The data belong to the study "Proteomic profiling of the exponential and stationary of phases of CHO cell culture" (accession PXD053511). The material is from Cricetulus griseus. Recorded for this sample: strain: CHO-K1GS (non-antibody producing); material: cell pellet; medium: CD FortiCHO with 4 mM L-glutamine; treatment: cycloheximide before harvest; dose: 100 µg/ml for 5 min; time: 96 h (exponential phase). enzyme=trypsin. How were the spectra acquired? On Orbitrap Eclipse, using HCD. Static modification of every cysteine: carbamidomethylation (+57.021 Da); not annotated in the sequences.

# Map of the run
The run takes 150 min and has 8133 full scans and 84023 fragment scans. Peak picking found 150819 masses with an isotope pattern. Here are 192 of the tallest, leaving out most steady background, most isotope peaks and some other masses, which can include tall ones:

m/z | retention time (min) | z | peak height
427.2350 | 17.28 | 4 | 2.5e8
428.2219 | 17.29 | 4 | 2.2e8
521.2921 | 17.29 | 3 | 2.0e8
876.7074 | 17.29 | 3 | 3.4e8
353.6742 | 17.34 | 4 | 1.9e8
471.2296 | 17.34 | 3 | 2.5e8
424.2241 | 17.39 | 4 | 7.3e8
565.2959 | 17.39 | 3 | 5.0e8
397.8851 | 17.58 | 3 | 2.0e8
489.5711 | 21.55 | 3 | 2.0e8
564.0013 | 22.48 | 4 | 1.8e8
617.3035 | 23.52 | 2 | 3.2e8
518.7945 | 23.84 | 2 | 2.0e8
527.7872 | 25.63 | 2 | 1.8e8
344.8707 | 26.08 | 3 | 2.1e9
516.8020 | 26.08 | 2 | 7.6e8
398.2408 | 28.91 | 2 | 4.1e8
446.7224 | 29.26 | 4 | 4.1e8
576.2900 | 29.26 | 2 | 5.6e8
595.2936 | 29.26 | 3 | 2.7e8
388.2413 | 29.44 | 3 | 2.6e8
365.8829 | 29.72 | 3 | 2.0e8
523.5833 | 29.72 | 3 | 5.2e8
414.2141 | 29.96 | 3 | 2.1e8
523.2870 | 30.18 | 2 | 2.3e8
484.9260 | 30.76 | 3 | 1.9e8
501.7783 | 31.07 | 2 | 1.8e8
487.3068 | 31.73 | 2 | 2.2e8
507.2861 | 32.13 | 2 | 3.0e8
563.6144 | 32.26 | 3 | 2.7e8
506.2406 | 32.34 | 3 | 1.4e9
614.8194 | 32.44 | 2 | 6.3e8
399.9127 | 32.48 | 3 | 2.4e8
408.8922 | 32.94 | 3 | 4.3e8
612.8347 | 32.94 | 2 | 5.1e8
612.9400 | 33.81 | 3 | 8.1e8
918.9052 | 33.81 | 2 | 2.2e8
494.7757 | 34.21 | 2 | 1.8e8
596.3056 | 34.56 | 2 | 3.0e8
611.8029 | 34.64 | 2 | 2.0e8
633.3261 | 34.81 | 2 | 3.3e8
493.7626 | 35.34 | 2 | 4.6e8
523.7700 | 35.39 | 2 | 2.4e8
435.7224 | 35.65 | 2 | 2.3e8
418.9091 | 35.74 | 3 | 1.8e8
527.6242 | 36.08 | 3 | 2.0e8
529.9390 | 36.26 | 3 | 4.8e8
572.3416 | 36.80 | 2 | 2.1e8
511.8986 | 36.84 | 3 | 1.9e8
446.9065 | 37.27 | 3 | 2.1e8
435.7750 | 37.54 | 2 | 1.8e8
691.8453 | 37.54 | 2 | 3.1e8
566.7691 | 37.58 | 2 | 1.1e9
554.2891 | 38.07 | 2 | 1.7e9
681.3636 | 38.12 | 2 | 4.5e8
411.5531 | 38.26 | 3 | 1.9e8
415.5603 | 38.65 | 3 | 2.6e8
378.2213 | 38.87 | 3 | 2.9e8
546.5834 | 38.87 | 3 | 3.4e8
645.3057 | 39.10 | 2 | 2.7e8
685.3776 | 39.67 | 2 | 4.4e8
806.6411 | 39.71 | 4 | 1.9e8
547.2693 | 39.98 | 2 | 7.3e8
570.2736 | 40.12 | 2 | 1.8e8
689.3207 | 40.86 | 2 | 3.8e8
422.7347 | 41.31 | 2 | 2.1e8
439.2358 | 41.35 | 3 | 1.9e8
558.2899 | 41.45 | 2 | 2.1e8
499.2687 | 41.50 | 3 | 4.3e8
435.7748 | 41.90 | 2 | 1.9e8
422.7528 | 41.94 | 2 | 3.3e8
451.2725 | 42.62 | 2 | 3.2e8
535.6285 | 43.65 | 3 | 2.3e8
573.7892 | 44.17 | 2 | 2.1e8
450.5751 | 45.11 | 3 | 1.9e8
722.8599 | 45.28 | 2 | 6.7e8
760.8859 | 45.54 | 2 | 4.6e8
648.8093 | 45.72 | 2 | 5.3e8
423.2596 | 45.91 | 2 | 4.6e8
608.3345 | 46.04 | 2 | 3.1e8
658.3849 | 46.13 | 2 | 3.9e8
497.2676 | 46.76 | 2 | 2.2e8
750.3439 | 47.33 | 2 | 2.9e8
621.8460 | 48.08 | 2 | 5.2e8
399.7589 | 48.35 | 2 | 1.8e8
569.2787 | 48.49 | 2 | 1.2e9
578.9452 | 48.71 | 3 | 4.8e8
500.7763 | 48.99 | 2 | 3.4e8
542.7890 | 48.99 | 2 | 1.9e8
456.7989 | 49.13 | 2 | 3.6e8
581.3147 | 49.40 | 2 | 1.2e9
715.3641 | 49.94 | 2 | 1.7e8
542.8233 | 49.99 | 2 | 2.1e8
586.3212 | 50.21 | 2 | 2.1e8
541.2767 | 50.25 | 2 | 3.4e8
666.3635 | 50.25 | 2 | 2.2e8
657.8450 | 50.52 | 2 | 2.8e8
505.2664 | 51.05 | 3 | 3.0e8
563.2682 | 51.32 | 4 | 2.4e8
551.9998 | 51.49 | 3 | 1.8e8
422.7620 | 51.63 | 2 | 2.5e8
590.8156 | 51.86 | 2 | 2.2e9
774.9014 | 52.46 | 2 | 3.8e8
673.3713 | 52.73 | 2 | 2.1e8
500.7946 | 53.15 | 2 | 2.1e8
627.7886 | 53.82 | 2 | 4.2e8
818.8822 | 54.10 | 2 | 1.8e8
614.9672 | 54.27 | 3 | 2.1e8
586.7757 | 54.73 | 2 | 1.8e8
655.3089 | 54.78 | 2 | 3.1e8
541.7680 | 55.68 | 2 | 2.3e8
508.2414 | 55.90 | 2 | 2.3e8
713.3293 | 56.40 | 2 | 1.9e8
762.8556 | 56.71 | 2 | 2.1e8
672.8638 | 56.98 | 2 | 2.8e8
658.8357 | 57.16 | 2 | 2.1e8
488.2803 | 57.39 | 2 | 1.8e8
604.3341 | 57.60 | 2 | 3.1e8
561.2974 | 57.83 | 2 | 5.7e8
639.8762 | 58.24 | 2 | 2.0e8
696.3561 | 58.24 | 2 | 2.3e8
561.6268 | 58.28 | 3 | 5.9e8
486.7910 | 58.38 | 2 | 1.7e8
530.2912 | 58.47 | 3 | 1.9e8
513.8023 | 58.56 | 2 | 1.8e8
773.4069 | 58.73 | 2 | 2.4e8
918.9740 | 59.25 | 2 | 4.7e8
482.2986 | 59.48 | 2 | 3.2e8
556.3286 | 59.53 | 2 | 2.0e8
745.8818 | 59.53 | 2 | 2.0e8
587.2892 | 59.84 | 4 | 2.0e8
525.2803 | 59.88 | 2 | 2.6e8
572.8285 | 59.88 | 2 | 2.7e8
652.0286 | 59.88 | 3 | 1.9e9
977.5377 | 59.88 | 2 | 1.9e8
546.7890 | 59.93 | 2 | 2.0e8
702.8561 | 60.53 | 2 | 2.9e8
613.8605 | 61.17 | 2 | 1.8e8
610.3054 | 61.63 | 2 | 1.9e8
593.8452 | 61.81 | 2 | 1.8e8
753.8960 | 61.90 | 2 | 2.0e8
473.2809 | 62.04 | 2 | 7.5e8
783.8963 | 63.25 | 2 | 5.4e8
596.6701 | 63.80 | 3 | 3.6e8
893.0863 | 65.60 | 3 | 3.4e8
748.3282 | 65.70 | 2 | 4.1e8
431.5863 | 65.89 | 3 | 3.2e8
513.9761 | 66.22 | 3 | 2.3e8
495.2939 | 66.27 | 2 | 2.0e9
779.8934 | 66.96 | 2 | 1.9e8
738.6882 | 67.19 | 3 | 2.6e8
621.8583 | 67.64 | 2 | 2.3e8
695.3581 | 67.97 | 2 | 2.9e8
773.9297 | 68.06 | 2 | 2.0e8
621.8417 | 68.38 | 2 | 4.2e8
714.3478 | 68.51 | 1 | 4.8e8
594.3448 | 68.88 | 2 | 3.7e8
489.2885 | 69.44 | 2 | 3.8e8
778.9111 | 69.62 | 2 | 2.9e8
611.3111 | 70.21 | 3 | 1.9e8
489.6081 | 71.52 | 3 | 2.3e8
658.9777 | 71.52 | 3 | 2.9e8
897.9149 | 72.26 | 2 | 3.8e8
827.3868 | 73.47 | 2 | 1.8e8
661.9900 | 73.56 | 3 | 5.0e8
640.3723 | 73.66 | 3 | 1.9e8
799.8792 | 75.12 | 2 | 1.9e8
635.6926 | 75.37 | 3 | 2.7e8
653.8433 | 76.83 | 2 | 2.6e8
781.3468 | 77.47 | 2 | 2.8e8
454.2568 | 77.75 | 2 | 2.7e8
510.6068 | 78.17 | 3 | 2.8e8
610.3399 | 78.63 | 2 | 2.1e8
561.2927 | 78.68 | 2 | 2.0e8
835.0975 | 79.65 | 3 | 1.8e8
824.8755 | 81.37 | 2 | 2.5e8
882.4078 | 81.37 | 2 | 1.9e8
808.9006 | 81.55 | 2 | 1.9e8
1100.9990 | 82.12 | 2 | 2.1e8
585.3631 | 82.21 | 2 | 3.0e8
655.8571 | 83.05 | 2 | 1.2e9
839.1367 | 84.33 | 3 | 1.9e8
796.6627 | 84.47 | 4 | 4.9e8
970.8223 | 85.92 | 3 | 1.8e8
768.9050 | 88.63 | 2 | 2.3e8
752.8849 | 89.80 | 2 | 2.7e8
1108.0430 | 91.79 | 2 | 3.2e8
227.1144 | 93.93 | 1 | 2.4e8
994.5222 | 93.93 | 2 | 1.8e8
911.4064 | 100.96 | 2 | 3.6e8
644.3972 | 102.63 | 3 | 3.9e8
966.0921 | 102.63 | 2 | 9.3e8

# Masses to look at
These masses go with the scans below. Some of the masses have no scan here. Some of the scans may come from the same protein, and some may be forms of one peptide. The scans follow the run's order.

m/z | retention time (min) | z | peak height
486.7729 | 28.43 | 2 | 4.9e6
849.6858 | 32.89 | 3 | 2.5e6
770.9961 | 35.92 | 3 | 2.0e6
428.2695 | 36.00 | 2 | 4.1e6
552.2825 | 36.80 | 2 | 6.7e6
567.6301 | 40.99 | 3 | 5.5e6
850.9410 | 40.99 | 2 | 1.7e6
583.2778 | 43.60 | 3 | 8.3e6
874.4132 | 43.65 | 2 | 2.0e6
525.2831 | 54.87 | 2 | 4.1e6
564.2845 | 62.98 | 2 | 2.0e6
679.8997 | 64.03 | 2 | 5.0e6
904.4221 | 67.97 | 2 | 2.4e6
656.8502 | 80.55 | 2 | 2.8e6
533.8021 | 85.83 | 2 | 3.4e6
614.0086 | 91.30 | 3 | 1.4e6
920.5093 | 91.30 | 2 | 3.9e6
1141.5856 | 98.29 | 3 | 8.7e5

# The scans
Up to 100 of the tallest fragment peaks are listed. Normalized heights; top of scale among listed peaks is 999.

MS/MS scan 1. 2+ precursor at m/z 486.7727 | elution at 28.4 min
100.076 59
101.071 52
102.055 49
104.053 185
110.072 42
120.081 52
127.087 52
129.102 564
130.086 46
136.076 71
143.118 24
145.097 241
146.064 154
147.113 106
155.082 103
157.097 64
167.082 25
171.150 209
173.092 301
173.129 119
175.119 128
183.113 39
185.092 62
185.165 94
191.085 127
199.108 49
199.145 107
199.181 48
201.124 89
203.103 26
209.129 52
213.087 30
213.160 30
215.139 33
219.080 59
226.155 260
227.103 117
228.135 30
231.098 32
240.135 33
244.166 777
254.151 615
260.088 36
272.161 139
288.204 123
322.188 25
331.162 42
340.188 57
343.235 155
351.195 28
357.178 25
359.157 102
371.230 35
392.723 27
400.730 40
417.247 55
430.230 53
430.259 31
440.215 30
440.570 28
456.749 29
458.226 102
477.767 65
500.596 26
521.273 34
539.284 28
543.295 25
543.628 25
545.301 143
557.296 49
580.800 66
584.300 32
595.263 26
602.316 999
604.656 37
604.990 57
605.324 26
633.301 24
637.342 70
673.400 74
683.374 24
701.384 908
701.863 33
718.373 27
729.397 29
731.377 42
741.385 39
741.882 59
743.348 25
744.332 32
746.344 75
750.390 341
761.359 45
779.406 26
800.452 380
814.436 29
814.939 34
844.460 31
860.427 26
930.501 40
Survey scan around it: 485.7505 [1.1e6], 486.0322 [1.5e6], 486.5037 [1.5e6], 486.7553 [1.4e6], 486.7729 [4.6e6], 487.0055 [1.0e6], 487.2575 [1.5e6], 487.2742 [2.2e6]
Assignment: ATVVGSDVPK
Match confidence: very high
Competing matches: nothing close
Assigned peaks: y1-H2O = 129.102, y1-NH3 = 130.086, a2 = 145.097, y1 = 147.113, b2-H2O = 155.082, int VG = 157.097, int VV-CO = 171.150, b2 = 173.092, int TV-CO = 173.129, int TV-H2O = 183.113, int VV = 199.145, int TV = 201.124, y2-H2O = 226.155, y2 = 244.166, b3-H2O = 254.151, int GSD = 260.088, b3 = 272.161, y3 = 343.235, y7^2+ = 351.195, int VGSD = 359.157, b4 = 371.230, y8^2+ = 400.730, p-H2O^2+ = 477.767, y6-H2O = 584.300, y6 = 602.316, y7-H2O = 683.374, y7 = 701.384, y8 = 800.452
Likely interfering peptide: MSPKPELTEEQKQEIR/4 at m/z 486.50, with y1 = 175.119, b2 = 219.080, y2 = 288.204, y3 = 417.247, y4 = 545.301, y5 = 673.400, y7 = 930.501

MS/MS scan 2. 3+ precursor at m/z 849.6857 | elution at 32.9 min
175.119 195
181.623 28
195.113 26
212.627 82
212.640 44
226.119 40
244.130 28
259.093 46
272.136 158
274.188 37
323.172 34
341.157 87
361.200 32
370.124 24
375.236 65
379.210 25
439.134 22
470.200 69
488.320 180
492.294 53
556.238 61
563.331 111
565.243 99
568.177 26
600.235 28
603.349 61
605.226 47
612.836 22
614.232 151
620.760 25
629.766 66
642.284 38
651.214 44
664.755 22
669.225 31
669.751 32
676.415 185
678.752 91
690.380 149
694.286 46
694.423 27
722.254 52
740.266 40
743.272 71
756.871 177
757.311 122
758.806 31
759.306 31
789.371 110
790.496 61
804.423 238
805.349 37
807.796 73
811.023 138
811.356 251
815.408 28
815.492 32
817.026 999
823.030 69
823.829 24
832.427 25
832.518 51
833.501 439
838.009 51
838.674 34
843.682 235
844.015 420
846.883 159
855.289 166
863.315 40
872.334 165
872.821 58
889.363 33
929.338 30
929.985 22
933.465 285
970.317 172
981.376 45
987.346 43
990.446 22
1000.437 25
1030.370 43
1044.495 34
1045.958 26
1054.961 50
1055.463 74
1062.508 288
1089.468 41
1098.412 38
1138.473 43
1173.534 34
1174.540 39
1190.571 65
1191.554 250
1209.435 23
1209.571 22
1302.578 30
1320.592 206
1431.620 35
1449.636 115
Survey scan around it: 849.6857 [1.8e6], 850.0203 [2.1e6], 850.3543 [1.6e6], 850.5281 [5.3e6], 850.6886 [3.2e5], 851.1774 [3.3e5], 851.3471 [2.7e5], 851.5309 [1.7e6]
Assignment: RDS(+79.97)ETADDKEEEEENSDLTVR
Match confidence: very high
Competing matches: nothing close
Assigned peaks: y1 = 175.119, int DK = 244.130, int EE = 259.093, b2 = 272.136, y2 = 274.188, b3-H3PO4 = 341.157, y3 = 375.236, b3 = 439.134, b4-H3PO4 = 470.200, y4 = 488.320, b10-H3PO4^2+ = 565.243, b4 = 568.177, y5 = 603.349, b10-H2O^2+ = 605.226, b10^2+ = 614.232, b11-H3PO4^2+ = 629.766, b6-H3PO4 = 642.284, b5-H2O = 651.214, b5 = 669.225, b11-H2O^2+ = 669.751, b11^2+ = 678.752, y6 = 690.380, b12-H3PO4^2+ = 694.286, b6-H2O = 722.254, b6 = 740.266, b12^2+ = 743.272, b7-H3PO4 = 757.311, b13-H3PO4^2+ = 758.806, y19^3+ = 759.306, y13^2+ = 789.371, y7 = 804.423, b13^2+ = 807.796, p-H3PO4^3+ = 817.026, p-H2O^3+ = 843.682, p-NH3^3+ = 844.015, y14^2+ = 846.883, b7 = 855.289, b14-H2O^2+ = 863.315, b8-H3PO4 = 872.334, b15^2+ = 929.338, y8 = 933.465, b8 = 970.317, b17-H3PO4^2+ = 981.376, y17^2+ = 990.446, b9-H3PO4 = 1000.437, b17^2+ = 1030.370, y9-H2O = 1044.495, y18-H2O^2+ = 1045.958, y18^2+ = 1054.961, y18^2+ isotope = 1055.463, y9 = 1062.508, y19-H3PO4^2+ = 1089.468, b9 = 1098.412, y10-H2O = 1173.534, y10-H2O isotope = 1174.540, y10 = 1191.554, b10-H2O = 1209.435, y11-H2O = 1302.578, y11 = 1320.592, y12-H2O = 1431.620, y12 = 1449.636

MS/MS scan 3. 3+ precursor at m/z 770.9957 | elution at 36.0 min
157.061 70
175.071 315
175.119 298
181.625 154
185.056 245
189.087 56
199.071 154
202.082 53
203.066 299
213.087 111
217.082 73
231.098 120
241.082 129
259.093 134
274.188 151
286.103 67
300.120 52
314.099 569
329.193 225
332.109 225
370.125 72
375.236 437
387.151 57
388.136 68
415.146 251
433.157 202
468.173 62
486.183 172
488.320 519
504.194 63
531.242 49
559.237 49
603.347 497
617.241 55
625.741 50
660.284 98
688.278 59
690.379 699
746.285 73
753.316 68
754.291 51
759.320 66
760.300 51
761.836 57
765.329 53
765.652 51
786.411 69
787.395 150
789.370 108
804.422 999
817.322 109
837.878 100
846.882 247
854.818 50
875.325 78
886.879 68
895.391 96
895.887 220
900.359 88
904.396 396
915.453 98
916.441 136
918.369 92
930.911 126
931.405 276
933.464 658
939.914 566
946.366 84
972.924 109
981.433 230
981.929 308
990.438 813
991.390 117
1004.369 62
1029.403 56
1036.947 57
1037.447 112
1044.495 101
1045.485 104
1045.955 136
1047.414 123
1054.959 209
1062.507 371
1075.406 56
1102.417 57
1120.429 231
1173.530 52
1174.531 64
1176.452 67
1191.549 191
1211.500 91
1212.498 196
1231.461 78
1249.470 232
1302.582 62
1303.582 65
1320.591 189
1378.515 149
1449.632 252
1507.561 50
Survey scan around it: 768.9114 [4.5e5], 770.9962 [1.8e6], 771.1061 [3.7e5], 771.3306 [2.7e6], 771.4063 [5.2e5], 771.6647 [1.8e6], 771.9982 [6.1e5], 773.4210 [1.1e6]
Against scan 2, the neutral mass is about 236.07 Da lighter. The peaks in common include that scan's y9, y10, y11, y12, y13^2+, y14^2+, y17^2+ and y18^2+. Moved by the same mass: that scan's b3 to 203.066 (b2 here), b4 to 332.109 (b3 here), b5 to 433.157 (b4 here), b6 to 504.194 (b5 here).
Assignment: DSETADDKEEEEENSDLTVR
Match confidence: very high
Competing matches: nothing close
Assigned peaks: a2 = 175.071, y1 = 175.119, b2-H2O = 185.056, int SE-CO = 189.087, int SE-H2O = 199.071, int NS = 202.082, b2 = 203.066, int ET-H2O = 213.087, int SE = 217.082, int ET = 231.098, int EE-H2O = 241.082, int EE = 259.093, y2 = 274.188, b3-H2O = 314.099, b3 = 332.109, int EEE-H2O = 370.125, y3 = 375.236, int EEE = 388.136, b4-H2O = 415.146, b4 = 433.157, b5-H2O = 486.183, y4 = 488.320, b5 = 504.194, y5 = 603.347, y6 = 690.379, y7-H2O = 786.411, y7-NH3 = 787.395, y13^2+ = 789.370, y7 = 804.422, y14-H2O^2+ = 837.878, y14^2+ = 846.882, b15^2+ = 854.818, y15-H2O^2+ = 895.391, y15-NH3^2+ = 895.887, y15^2+ = 904.396, y8-H2O = 915.453, y8-NH3 = 916.441, y16-H2O^2+ = 930.911, y16-NH3^2+ = 931.405, y8 = 933.464, y16^2+ = 939.914, y17-H2O^2+ = 981.433, y17-NH3^2+ = 981.929, y17^2+ = 990.438, b9 = 991.390, y9-H2O = 1044.495, y9-NH3 = 1045.485, y18-H2O^2+ = 1045.955, y18^2+ = 1054.959, y9 = 1062.507, b10-H2O = 1102.417, b10 = 1120.429, y10-H2O = 1173.530, y10-NH3 = 1174.531, y10 = 1191.549, b11-H2O = 1231.461, b11 = 1249.470, y11-H2O = 1302.582, y11-H2O isotope = 1303.582, y11 = 1320.591, b12 = 1378.515, y12 = 1449.632, b13 = 1507.561

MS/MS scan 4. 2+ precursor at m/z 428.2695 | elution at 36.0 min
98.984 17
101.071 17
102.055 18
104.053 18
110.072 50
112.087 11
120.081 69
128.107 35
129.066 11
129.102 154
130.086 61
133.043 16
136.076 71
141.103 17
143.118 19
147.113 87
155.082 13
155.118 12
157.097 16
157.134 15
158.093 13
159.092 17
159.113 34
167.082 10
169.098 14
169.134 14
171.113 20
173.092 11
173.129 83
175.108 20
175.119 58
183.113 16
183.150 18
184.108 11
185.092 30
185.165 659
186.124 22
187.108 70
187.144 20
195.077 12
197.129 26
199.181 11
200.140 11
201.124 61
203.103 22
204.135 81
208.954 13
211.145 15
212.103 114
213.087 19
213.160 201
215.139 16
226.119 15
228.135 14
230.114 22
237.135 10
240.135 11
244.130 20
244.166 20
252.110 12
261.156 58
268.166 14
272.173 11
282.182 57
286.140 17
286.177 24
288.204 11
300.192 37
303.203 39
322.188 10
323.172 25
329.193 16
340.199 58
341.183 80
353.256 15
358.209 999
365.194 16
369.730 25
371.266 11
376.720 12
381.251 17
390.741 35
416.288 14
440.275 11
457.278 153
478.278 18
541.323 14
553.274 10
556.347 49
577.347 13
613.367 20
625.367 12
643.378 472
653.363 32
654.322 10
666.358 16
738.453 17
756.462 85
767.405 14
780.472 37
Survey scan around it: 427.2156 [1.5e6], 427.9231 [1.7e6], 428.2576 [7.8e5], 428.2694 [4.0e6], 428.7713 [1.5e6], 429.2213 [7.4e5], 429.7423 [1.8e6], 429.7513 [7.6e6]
Assignment: VLSVVPNK
Match confidence: very high
Competing matches: nothing close
Assigned peaks: y1-H2O = 129.102, y1-NH3 = 130.086, y1 = 147.113, int SV-CO = 159.113, int SV-H2O = 169.098, int VP-CO = 169.134, int LS-CO = 173.129, int LS-H2O = 183.113, int PN-CO = 184.108, a2 = 185.165, int SV = 187.108, int VP = 197.129, int LS = 201.124, int PN = 212.103, b2 = 213.160, y2-NH3 = 244.130, y2 = 261.156, int SVV-H2O = 268.166, b3-H2O = 282.182, int SVV = 286.177, b3 = 300.192, y3-H2O = 340.199, y3-NH3 = 341.183, y3 = 358.209, y7-H2O^2+ = 369.730, b4-H2O = 381.251, y4 = 457.278, y5 = 556.347, y6-H2O = 625.367, y6 = 643.378, y7-H2O = 738.453, y7 = 756.462

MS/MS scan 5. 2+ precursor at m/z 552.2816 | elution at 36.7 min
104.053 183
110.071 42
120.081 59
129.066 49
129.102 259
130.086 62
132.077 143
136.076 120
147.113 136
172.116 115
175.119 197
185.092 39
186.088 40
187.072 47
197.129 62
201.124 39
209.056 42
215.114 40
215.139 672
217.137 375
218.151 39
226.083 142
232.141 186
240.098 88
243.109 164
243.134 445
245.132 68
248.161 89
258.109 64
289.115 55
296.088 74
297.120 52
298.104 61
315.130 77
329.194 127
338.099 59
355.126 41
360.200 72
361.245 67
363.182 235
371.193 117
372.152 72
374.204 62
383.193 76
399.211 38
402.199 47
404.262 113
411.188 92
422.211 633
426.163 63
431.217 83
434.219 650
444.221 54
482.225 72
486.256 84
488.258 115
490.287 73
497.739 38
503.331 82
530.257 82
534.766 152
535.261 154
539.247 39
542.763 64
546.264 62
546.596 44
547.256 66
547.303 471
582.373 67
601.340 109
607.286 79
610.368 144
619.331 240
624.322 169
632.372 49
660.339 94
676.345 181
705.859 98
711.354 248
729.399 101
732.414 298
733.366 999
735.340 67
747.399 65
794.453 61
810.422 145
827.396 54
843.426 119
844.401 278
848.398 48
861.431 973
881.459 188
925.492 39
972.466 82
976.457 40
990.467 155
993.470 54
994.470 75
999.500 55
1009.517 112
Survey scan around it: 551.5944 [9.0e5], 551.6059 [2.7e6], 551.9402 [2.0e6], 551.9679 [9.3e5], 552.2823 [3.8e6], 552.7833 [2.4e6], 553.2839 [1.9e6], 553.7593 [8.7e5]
Assignment: LEQGEIAMGR
Match confidence: very high
Competing matches: nothing close
Assigned peaks: Imm-M = 104.053, y1 = 175.119, int QG = 186.088, int GE = 187.072, y2-NH3 = 215.114, a2 = 215.139, y2 = 232.141, int EQ-H2O = 240.098, b2 = 243.134, int EQ = 258.109, int EQG-H2O = 297.120, int EQG = 315.130, y3 = 363.182, b3 = 371.193, b4-NH3 = 411.188, y8-H2O^2+ = 422.211, y8^2+ = 431.217, y4 = 434.219, b5-H2O = 539.247, y5 = 547.303, y6 = 676.345, y7 = 733.366, y8-NH3 = 844.401, y8 = 861.431, y9-H2O = 972.466, y9 = 990.467

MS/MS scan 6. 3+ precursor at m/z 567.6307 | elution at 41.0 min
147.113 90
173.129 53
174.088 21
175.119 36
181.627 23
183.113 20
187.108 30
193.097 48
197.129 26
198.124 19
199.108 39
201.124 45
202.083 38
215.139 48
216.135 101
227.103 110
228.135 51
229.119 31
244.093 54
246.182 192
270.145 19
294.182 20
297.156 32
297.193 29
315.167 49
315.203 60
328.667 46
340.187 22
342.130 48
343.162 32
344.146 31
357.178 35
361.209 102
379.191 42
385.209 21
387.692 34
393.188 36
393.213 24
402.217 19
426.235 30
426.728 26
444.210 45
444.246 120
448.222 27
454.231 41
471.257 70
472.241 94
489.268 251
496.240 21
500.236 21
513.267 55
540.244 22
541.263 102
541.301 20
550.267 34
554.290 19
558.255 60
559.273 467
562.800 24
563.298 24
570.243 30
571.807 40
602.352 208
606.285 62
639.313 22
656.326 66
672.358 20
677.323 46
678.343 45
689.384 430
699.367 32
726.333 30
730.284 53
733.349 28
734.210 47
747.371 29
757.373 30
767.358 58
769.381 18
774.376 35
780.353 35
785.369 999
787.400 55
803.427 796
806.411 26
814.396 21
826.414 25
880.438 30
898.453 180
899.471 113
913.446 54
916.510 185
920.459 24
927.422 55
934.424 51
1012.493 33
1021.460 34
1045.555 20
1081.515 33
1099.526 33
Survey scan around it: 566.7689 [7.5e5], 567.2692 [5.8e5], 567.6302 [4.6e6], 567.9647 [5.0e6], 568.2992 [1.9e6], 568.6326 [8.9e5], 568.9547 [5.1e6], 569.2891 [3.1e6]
Assignment: SKVEDPEINSIQDVK
Match confidence: very high
Competing matches: nothing close
Assigned peaks: y1 = 147.113, int SI-CO = 173.129, int NS-CO = 174.088, int SI-H2O = 183.113, b2-H2O = 198.124, b2-NH3 = 199.108, int SI = 201.124, int NS = 202.083, b2 = 216.135, int PE = 227.103, int IN = 228.135, int VE = 229.119, int QD = 244.093, y2 = 246.182, int INS-H2O = 297.156, b3-H2O = 297.193, int INS = 315.167, b3 = 315.203, b6^2+ = 328.667, int PEI = 340.187, int EDP = 342.130, int QDV = 343.162, int VED = 344.146, int EIN = 357.178, y3 = 361.209, b7^2+ = 393.188, y7-H2O^2+ = 393.213, y7^2+ = 402.217, b4-H2O = 426.235, int EINS = 444.210, b4 = 444.246, int PEIN = 454.231, y4-H2O = 471.257, y4-NH3 = 472.241, y4 = 489.268, b5-H2O = 541.263, b10^2+ = 550.267, b5 = 559.273, y10-H2O^2+ = 562.800, y10-NH3^2+ = 563.298, y10^2+ = 571.807, y5 = 602.352, b6 = 656.326, y6-NH3 = 672.358, y6 = 689.384, a7 = 757.373, b7-H2O = 767.358, b14-NH3^2+ = 769.381, b7 = 785.369, y7 = 803.427, b8-H2O = 880.438, b8 = 898.453, y8 = 916.510, b9 = 1012.493, y9 = 1045.555, b10-H2O = 1081.515, b10 = 1099.526

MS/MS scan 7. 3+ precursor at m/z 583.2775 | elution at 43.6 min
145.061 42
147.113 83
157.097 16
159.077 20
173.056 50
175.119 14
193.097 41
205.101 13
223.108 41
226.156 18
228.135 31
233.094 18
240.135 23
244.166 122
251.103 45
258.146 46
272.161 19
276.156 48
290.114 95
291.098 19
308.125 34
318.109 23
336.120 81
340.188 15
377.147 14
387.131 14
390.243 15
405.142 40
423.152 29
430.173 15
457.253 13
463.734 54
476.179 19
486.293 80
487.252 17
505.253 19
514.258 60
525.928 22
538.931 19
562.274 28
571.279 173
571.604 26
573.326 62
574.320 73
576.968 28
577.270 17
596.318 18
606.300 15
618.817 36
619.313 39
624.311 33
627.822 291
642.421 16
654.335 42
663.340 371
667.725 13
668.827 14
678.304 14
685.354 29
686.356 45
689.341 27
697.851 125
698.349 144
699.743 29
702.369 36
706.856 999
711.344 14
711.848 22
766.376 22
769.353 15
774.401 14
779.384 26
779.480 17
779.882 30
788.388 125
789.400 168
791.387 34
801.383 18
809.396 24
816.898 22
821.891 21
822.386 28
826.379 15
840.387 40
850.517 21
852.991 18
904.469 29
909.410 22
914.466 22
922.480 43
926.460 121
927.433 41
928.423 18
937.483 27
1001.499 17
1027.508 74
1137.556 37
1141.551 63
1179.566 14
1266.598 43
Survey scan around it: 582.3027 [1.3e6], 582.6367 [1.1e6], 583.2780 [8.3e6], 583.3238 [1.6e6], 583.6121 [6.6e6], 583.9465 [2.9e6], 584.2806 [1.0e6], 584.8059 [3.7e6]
Assignment: DGYSALNTHSESPLEK
Match confidence: very high
Competing matches: nothing close
Assigned peaks: a2 = 145.061, y1 = 147.113, int SA = 159.077, b2 = 173.056, int YS-CO = 223.108, int LN = 228.135, int YS-H2O = 233.094, int YS = 251.103, y2-H2O = 258.146, int SAL = 272.161, y2 = 276.156, a3 = 308.125, b3-H2O = 318.109, b3 = 336.120, int PLE = 340.188, b4-H2O = 405.142, b4 = 423.152, y8^2+ = 463.734, b5-H2O = 476.179, y4 = 486.293, y9-H2O^2+ = 505.253, y9^2+ = 514.258, y14^3+ = 525.928, y10-H2O^2+ = 562.274, y10^2+ = 571.279, y5 = 573.326, p-H2O^3+ = 577.270, y11-H2O^2+ = 618.817, y11-NH3^2+ = 619.313, y11^2+ = 627.822, y12-H2O^2+ = 654.335, y12^2+ = 663.340, y13-H2O^2+ = 697.851, y13-NH3^2+ = 698.349, y6 = 702.369, y13^2+ = 706.856, y14-H2O^2+ = 779.384, y14-NH3^2+ = 779.882, y14^2+ = 788.388, y7 = 789.400, y15^2+ = 816.898, y8 = 926.460, y9 = 1027.508, y10 = 1141.551

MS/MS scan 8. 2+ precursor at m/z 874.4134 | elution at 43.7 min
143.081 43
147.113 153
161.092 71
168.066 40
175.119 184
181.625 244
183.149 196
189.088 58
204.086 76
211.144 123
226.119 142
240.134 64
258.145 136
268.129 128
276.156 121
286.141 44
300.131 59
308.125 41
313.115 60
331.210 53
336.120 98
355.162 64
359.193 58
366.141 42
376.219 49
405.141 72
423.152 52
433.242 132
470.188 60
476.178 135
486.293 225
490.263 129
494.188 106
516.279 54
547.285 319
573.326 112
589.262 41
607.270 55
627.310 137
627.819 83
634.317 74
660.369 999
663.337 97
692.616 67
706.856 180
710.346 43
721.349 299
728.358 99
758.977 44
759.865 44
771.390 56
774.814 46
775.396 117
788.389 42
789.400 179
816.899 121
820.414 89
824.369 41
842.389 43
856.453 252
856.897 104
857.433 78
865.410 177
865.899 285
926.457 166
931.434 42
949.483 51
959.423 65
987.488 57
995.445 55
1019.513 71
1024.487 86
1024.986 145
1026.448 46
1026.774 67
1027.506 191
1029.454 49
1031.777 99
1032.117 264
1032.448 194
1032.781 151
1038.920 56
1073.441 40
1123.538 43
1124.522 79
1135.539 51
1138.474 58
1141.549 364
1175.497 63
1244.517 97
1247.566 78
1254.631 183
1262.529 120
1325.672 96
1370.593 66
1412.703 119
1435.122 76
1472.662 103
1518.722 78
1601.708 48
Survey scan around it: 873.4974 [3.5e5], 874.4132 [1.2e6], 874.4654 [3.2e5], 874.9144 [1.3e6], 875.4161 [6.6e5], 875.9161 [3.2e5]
Same neutral mass as scan 7, in a different charge state and at about the same time. Shared peaks include scan 7's y8, y9, y10, y11^2+, y12^2+, y13^2+, y14^2+ and y15^2+.
Assignment: DGYSALNTHSESPLEK
Match confidence: very high
Competing matches: nothing close
Assigned peaks: y1 = 147.113, y2-H2O = 258.145, y2 = 276.156, a3 = 308.125, b3 = 336.120, b4-H2O = 405.141, b4 = 423.152, b5-H2O = 476.178, y4 = 486.293, b5 = 494.188, y5 = 573.326, b6-H2O = 589.262, b6 = 607.270, y11^2+ = 627.819, y12^2+ = 663.337, y13^2+ = 706.856, y7-H2O = 771.390, y14^2+ = 788.389, y7 = 789.400, y15^2+ = 816.899, p-H2O^2+ = 865.410, p-NH3^2+ = 865.899, y8 = 926.457, a9 = 931.434, b9 = 959.423, y9 = 1027.506, y10-H2O = 1123.538, y10-NH3 = 1124.522, y10 = 1141.549, b11 = 1175.497, b12-H2O = 1244.517, y11 = 1254.631, b12 = 1262.529, y12 = 1325.672, y13 = 1412.703, b14 = 1472.662, b15 = 1601.708
Likely interfering peptide: STPLPQEDMSENDPTHGHPQSADAQVSSSEGVR/4 at m/z 873.39, with y1 = 175.119, b2 = 189.088, b3 = 286.141, y3 = 331.210, y5 = 547.285, y6 = 634.317, y7 = 721.349, y8 = 820.414, y10 = 1019.513

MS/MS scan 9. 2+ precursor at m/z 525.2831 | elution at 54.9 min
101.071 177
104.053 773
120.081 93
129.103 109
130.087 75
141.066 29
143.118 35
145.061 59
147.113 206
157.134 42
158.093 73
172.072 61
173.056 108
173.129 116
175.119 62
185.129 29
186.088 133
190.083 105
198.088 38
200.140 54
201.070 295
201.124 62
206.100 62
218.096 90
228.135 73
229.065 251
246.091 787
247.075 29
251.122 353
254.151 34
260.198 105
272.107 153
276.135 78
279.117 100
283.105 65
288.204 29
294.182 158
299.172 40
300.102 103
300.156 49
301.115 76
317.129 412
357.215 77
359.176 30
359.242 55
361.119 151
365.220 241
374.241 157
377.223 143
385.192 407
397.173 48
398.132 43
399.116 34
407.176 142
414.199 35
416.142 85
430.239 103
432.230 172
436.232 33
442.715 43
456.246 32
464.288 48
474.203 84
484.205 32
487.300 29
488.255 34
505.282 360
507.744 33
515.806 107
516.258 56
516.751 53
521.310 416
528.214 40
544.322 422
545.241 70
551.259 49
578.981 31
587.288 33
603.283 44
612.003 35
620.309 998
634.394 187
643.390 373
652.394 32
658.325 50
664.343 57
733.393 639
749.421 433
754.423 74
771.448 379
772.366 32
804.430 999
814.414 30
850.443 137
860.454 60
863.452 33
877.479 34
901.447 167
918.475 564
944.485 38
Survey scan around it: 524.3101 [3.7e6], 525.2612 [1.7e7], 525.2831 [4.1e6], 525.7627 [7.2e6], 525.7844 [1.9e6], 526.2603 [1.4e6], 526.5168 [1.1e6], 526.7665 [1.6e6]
Assignment: MFQVGQALR
Match confidence: very high
Competing matches: nothing close
Assigned peaks: Imm-Q = 101.071, Imm-M = 104.053, Imm-F = 120.081, y1-NH3 = 158.093, y1 = 175.119, a2 = 251.122, b2 = 279.117, y2 = 288.204, y3 = 359.242, b3 = 407.176, y4 = 487.300, y5 = 544.322, y6 = 643.390, y7-NH3 = 754.423, y7 = 771.448
Likely interfering peptide: MNALDMNLK/2 at m/z 525.26, with y1 = 147.113, b2 = 246.091, y2 = 260.198, b3 = 317.129, y3 = 374.241, y4 = 505.282, b5 = 545.241, y5 = 620.309, y6 = 733.393, y7 = 804.430, y8 = 918.475

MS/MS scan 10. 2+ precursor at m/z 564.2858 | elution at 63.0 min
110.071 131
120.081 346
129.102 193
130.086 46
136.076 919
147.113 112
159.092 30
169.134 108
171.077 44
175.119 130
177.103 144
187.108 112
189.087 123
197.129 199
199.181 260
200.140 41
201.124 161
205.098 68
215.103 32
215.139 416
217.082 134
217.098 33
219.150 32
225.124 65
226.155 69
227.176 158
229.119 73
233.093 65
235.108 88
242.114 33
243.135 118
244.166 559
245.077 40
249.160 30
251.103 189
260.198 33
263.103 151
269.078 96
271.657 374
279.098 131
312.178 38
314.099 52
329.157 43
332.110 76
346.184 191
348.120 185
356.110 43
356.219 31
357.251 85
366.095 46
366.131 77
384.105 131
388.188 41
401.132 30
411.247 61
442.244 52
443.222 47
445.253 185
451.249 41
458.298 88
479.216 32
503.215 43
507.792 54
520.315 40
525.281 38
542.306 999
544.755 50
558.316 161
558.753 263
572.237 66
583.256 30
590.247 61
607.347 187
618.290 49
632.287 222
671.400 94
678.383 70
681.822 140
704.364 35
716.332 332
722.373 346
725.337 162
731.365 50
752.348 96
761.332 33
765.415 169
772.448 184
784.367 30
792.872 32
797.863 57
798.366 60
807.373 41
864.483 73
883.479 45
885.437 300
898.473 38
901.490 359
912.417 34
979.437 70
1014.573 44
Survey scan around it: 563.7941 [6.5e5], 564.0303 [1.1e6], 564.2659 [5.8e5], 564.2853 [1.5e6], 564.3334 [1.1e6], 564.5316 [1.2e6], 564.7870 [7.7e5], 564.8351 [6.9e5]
Assignment: ELYDSYLPK
Match confidence: very high
Competing matches: nothing close
Assigned peaks: y1-H2O = 129.102, y1-NH3 = 130.086, Imm-Y = 136.076, y1 = 147.113, a2 = 215.139, b2-H2O = 225.124, y2-H2O = 226.155, b2 = 243.135, y2 = 244.166, int YDS-H2O = 348.120, y3 = 357.251, int YDS = 366.131, b3-H2O = 388.188, y7^2+ = 443.222, int LYDS = 479.216, b4-H2O = 503.215, y4 = 520.315, b5-H2O = 590.247, y5 = 607.347, y6-H2O = 704.364, y6 = 722.373, y7 = 885.437
Likely interfering peptide: LLETLFVHR/2 at m/z 564.33, with y1 = 175.119, b2 = 227.176, y2 = 312.178, b3 = 356.219, y3 = 411.247, y4 = 558.316, y5 = 671.400, y6 = 772.448, y7 = 901.490, y8 = 1014.573

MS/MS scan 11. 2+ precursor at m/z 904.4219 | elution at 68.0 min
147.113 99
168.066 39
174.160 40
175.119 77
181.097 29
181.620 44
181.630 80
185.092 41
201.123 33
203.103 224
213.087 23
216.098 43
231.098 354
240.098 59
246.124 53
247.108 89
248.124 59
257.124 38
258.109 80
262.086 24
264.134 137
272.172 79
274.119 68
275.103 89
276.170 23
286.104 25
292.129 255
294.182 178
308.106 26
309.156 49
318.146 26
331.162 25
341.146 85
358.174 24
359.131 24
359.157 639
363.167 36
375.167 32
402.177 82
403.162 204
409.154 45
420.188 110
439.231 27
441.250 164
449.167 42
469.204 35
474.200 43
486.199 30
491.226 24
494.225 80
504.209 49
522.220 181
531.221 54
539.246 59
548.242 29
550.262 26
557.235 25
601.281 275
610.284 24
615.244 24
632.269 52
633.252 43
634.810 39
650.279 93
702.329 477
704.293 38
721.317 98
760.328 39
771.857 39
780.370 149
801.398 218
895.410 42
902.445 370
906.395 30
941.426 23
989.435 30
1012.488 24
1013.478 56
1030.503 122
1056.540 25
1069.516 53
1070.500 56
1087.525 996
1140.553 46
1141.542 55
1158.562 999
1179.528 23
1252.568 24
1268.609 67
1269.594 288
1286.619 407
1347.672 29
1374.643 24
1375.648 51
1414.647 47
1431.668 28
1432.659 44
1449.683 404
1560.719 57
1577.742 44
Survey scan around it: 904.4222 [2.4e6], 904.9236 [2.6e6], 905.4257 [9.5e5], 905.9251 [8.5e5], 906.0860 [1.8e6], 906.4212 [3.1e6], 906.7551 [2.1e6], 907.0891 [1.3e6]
Assignment: TEQYQAGQTVTCFFK
Match confidence: very high
Competing matches: nothing close
Assigned peaks: y1 = 147.113, int TV = 201.123, a2 = 203.103, b2-H2O = 213.087, b2 = 231.098, int EQ-H2O = 240.098, int QAG = 257.124, int EQ = 258.109, int TC = 262.086, int QY-CO = 264.134, y2-H2O = 276.170, int QY = 292.129, y2 = 294.182, int CF = 308.106, a3 = 331.162, b3-H2O = 341.146, int AGQT = 358.174, b3 = 359.157, int YQA = 363.167, int TCF = 409.154, int QYQ = 420.188, y3 = 441.250, int QYQA = 491.226, a4 = 494.225, b4-H2O = 504.209, b4 = 522.220, y4 = 601.281, b5-H2O = 632.269, b5-NH3 = 633.252, y11-H2O^2+ = 634.810, b5 = 650.279, y5 = 702.329, b6-NH3 = 704.293, b6 = 721.317, b7-H2O = 760.328, y13-H2O^2+ = 780.370, y6 = 801.398, p-H2O^2+ = 895.410, y7 = 902.445, b8 = 906.395, b9-H2O = 989.435, y8-H2O = 1012.488, y8-NH3 = 1013.478, y8 = 1030.503, y9-H2O = 1069.516, y9-NH3 = 1070.500, y9 = 1087.525, y10-H2O = 1140.553, y10-NH3 = 1141.542, y10 = 1158.562, y11-H2O = 1268.609, y11-NH3 = 1269.594, y11 = 1286.619, y12-H2O = 1431.668, y12-NH3 = 1432.659, y12 = 1449.683, y13-NH3 = 1560.719, y13 = 1577.742

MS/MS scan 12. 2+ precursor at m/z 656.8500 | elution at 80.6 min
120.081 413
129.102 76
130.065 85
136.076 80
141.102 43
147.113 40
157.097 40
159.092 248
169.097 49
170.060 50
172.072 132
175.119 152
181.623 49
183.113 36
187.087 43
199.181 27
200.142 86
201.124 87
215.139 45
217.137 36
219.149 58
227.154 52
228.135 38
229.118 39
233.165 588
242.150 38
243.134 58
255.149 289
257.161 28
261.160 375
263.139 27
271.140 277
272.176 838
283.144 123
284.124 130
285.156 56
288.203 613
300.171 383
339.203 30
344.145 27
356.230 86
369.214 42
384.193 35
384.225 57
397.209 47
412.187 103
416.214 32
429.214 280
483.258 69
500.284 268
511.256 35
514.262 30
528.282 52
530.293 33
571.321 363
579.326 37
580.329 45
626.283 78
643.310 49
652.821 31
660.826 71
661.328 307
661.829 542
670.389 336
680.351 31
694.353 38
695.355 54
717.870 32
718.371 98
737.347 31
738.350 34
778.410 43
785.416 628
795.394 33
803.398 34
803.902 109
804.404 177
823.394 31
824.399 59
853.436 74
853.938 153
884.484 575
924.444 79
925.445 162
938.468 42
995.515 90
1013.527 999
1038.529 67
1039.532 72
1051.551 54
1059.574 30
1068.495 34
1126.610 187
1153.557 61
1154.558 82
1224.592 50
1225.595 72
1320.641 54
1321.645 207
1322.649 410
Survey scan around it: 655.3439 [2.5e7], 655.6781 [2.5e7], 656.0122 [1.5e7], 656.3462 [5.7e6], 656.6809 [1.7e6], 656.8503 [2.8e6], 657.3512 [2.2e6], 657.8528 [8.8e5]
Assignment: WLEVDVAPDIR
Match confidence: very high
Competing matches: nothing close
Assigned peaks: int AP-CO = 141.102, Imm-W = 159.092, int AP = 169.097, y1 = 175.119, int EV-CO = 201.124, int LE-CO = 215.139, int EV = 229.118, int LE = 243.134, a2 = 272.176, int APD = 284.124, y2 = 288.203, b2 = 300.171, int EVD = 344.145, int APDI = 397.209, b3 = 429.214, y4-NH3 = 483.258, y4 = 500.284, b4 = 528.282, y5 = 571.321, b5 = 643.310, y6 = 670.389, y7 = 785.416, y8 = 884.484, y9-H2O = 995.515, y9 = 1013.527, y10 = 1126.610
Likely interfering peptide: LFVGNLPADITEDEFKR/3 at m/z 655.34, with b2 = 261.160, y4 = 579.326, y5 = 694.353, y6 = 823.394, y7 = 924.444, y11 = 1320.641

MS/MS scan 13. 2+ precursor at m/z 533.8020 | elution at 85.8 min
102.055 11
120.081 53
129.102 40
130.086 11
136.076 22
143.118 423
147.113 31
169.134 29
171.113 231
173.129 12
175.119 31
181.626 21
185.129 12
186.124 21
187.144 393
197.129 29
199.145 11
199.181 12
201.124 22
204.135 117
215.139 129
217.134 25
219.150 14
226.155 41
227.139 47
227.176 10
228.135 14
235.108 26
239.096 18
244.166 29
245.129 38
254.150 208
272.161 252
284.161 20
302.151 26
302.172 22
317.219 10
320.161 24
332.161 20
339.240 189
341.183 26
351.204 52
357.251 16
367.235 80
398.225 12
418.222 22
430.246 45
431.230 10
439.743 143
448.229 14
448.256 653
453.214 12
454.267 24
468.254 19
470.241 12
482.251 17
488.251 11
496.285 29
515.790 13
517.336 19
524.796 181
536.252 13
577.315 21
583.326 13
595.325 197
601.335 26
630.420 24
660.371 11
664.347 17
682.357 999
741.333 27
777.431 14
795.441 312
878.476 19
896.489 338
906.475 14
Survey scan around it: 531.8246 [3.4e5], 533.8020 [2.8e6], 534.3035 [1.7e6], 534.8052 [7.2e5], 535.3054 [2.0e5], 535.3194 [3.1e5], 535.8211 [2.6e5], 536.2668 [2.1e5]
Assignment: GLTISFPFGK
Match confidence: very high
Competing matches: nothing close
Assigned peaks: Imm-F = 120.081, y1-H2O = 129.102, y1-NH3 = 130.086, a2 = 143.118, y1 = 147.113, b2 = 171.113, int IS-CO = 173.129, y2-H2O = 186.124, int LT-CO = 187.144, int LT-H2O = 197.129, int IS = 201.124, y2 = 204.135, int LT = 215.139, int FP-CO = 217.134, int SF = 235.108, a3 = 244.166, int FP = 245.129, b3-H2O = 254.150, b3 = 272.161, int TIS-H2O = 284.161, int PFG = 302.151, int TIS = 302.172, int SFP = 332.161, y3 = 351.204, b4-H2O = 367.235, y7^2+ = 398.225, y4-H2O = 430.246, y4-NH3 = 431.230, y8-H2O^2+ = 439.743, y4 = 448.256, b5-H2O = 454.267, y9-H2O^2+ = 496.285, p-H2O^2+ = 524.796, y5 = 595.325, b6-H2O = 601.335, y6-H2O = 664.347, y6 = 682.357, y7-H2O = 777.431, y7 = 795.441, y8-H2O = 878.476, y8 = 896.489

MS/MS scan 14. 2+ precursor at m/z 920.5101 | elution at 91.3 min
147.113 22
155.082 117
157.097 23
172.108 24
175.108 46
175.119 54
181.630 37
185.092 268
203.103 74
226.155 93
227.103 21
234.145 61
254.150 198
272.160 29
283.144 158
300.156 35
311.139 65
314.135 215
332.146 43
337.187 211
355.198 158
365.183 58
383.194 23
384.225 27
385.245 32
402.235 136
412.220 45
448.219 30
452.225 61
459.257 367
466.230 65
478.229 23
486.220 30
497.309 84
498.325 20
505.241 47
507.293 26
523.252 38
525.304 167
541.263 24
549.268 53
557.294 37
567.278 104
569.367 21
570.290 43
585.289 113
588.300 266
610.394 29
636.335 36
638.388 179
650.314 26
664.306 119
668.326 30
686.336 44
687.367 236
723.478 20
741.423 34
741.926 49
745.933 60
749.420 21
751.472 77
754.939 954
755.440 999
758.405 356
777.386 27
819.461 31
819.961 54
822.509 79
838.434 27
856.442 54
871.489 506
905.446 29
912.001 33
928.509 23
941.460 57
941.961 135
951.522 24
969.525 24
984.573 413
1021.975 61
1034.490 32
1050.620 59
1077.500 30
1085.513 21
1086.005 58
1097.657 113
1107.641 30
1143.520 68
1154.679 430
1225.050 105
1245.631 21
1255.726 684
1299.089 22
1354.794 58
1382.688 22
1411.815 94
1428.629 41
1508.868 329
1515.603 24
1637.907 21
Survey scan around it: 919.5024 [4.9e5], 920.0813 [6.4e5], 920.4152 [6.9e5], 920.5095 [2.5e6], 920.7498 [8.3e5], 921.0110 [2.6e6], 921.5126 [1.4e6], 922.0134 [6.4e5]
Assignment: TTEPGVTGLILAVEGPASK
Match confidence: very high
Competing matches: nothing close
Assigned peaks: y1 = 147.113, int PG = 155.082, int GV = 157.097, a2 = 175.108, b2-H2O = 185.092, b2 = 203.103, int EP = 227.103, y2 = 234.145, int PGV = 254.150, int TGL = 272.160, int AVE = 300.156, b3-H2O = 314.135, b3 = 332.146, int PGVT = 355.198, int EPGV = 383.194, y4-H2O = 384.225, int TGLI = 385.245, y4 = 402.235, int PGVTG = 412.220, y5 = 459.257, b5 = 486.220, int PGVTGL = 525.304, a6 = 557.294, b6-H2O = 567.278, y6-H2O = 570.290, b6 = 585.289, y6 = 588.300, b7-H2O = 668.326, b7 = 686.336, y7 = 687.367, y16-H2O^2+ = 745.933, y16^2+ = 754.939, y16^2+ isotope = 755.440, y8 = 758.405, y17^2+ = 819.461, y17^2+ isotope = 819.961, b9-H2O = 838.434, b9 = 856.442, y9 = 871.489, p-NH3^2+ = 912.001, b10-H2O = 951.522, b10 = 969.525, y10 = 984.573, y11 = 1097.657, y12 = 1154.679, y13 = 1255.726, y14 = 1354.794, y15 = 1411.815, y16 = 1508.868, y17 = 1637.907

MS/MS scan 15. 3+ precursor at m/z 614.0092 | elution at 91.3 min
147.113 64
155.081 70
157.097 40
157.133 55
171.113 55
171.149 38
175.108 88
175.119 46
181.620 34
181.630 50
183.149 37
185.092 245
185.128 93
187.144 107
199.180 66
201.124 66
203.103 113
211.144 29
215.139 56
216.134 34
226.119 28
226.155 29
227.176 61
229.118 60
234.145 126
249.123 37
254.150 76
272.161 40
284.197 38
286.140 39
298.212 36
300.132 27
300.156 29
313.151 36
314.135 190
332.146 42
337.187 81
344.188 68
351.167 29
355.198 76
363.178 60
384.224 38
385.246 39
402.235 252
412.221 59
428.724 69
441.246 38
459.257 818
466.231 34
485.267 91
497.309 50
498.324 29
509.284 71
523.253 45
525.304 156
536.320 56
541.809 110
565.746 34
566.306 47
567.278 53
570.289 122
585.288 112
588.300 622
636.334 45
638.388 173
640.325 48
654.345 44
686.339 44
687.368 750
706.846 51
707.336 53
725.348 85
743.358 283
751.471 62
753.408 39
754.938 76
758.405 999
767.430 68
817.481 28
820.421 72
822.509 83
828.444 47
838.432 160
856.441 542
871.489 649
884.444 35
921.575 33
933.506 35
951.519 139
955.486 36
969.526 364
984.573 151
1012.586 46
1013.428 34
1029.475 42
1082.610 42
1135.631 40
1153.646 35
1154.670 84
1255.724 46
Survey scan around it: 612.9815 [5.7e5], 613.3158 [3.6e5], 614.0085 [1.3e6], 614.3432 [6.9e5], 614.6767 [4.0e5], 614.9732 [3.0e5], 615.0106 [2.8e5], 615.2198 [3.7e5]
The same neutral mass as scan 14, at another charge and at about the same time. The peaks in common include scan 14's y6, y7, y8, y9, y10, y12, y13 and y16^2+.
Assignment: TTEPGVTGLILAVEGPASK
Match confidence: very high
Competing matches: nothing close
Assigned peaks: y1 = 147.113, int PG = 155.081, int GV = 157.097, int LA-CO = 157.133, int GL = 171.113, a2 = 175.108, b2-H2O = 185.092, int LA = 185.128, int LI-CO = 199.180, int VT = 201.124, b2 = 203.103, y2-H2O = 216.134, int GPA = 226.119, int LI = 227.176, int VE = 229.118, y2 = 234.145, int PGV = 254.150, int TGL = 272.161, int GLI = 284.197, y6-NH3^2+ = 286.140, int ILA = 298.212, int AVE = 300.156, int GPAS = 313.151, b3-H2O = 314.135, b3 = 332.146, y7^2+ = 344.188, int PGVT = 355.198, y4-H2O = 384.224, int TGLI = 385.246, y4 = 402.235, int PGVTG = 412.221, y5-H2O = 441.246, y5 = 459.257, int PGVTGL = 525.304, b6-H2O = 567.278, y6-H2O = 570.289, b6 = 585.288, y6 = 588.300, b7 = 686.339, y7 = 687.368, b8-H2O = 725.348, b8 = 743.358, y16^2+ = 754.938, y8 = 758.405, a9 = 828.444, b9-H2O = 838.432, b9 = 856.441, y9 = 871.489, b10-H2O = 951.519, b10 = 969.526, y10 = 984.573, b11 = 1082.610, b12-H2O = 1135.631, b12 = 1153.646, y12 = 1154.670, y13 = 1255.724
Likely interfering peptide: GNQLQEFAAMLMPHQK/3 at m/z 614.97, with b3 = 300.132, y4 = 509.284, y5 = 640.325, y6 = 753.408, y7 = 884.444, y8 = 955.486

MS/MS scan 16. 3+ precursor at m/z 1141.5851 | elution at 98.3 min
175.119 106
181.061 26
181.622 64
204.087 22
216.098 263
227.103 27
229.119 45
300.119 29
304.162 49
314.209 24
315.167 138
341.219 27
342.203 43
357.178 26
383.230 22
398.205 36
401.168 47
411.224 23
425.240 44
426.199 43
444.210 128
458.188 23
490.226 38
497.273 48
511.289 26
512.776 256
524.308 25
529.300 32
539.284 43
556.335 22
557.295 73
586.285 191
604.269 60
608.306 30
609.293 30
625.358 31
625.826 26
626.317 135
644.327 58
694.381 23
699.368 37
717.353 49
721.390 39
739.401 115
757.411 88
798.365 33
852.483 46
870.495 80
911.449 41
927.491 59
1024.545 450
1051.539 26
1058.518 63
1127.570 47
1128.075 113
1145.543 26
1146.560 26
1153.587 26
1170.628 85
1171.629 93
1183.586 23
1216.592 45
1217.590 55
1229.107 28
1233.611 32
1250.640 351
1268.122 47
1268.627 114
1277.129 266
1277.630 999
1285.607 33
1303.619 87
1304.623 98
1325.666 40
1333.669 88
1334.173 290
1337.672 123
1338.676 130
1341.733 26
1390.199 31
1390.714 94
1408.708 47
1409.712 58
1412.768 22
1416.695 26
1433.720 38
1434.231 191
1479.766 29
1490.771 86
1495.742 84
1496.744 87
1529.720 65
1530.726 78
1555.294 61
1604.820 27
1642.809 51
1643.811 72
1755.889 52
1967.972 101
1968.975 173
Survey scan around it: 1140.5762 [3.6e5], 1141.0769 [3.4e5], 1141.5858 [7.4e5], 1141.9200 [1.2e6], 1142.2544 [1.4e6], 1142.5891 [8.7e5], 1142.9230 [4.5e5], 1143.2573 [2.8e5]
Assignment: SQVELSLLPSDTGKPDLFSASPEPPLLNGEER
Match confidence: very high
Competing matches: nothing close
Assigned peaks: y1 = 175.119, b2 = 216.098, int PE = 227.103, int VE = 229.119, int PSD = 300.119, y2 = 304.162, int LSL = 314.209, b3 = 315.167, int LLN = 341.219, int VEL = 342.203, int QVE = 357.178, int GKPD = 398.205, int PSDT = 401.168, b4-H2O = 426.199, b4 = 444.210, int PSDTG = 458.188, y4 = 490.226, y9^2+ = 512.776, a5 = 529.300, b5-H2O = 539.284, b5 = 557.295, int PSDTGK = 586.285, y5 = 604.269, y11^2+ = 625.826, b6-H2O = 626.317, b6 = 644.327, y6 = 717.353, b7-H2O = 739.401, b7 = 757.411, b8-H2O = 852.483, b8 = 870.495, y8 = 927.491, y9 = 1024.545, y21^2+ = 1127.570, y21^2+ isotope = 1128.075, y10 = 1153.587, y11-NH3 = 1233.611, y11 = 1250.640, y24-H2O^2+ = 1268.122, y24-NH3^2+ = 1268.627, y24^2+ = 1277.129, y25^2+ = 1333.669, y12 = 1337.672, y12 isotope = 1338.676, y13 = 1408.708, y13 isotope = 1409.712, y27^2+ = 1433.720, y14 = 1495.742, y14 isotope = 1496.744, y15 = 1642.809, y15 isotope = 1643.811, y16 = 1755.889, y18 = 1967.972, y18 isotope = 1968.975

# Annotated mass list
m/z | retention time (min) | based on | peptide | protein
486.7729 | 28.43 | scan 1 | ATVVGSDVPK | Pdcd11
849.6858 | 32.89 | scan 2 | RDS(+79.97)ETADDKEEEEENSDLTVR | Pdcd11
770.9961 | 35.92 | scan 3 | DSETADDKEEEEENSDLTVR | Pdcd11
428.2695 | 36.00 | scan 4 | VLSVVPNK | Pdcd11
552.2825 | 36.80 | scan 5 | LEQGEIAMGR | Pdcd11
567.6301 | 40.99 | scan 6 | SKVEDPEINSIQDVK | Pdcd11
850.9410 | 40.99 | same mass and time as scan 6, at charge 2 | SKVEDPEINSIQDVK | Pdcd11
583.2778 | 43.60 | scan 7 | DGYSALNTHSESPLEK | Pdcd11
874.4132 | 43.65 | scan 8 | DGYSALNTHSESPLEK | Pdcd11
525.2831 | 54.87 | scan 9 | MFQVGQALR | Pdcd11
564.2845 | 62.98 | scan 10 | ELYDSYLPK | Pdcd11
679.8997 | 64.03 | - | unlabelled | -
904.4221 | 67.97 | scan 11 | TEQYQAGQTVTCFFK | Pdcd11
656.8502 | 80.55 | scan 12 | WLEVDVAPDIR | Pdcd11
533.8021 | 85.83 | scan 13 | GLTISFPFGK | Pdcd11
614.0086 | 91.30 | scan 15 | TTEPGVTGLILAVEGPASK | Pdcd11
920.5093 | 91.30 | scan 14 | TTEPGVTGLILAVEGPASK | Pdcd11
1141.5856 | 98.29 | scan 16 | SQVELSLLPSDTGKPDLFSASPEPPLLNGEER | Pdcd11

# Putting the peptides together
- Scans 1, 2, 3, 4, 5, 6, 7, 8, 9, 10, 11, 12, 13, 14, 15 and 16: 14 peptides of Protein RRP5 homolog (Pdcd11, A0A061IFF9). These scans cover residues 981-999, 1007-1027, 1129-1159, 1167-1177, 1198-1216, 1229-1256, 1310-1324, 1367-1375 and 1391-1422 of its 1870 residues.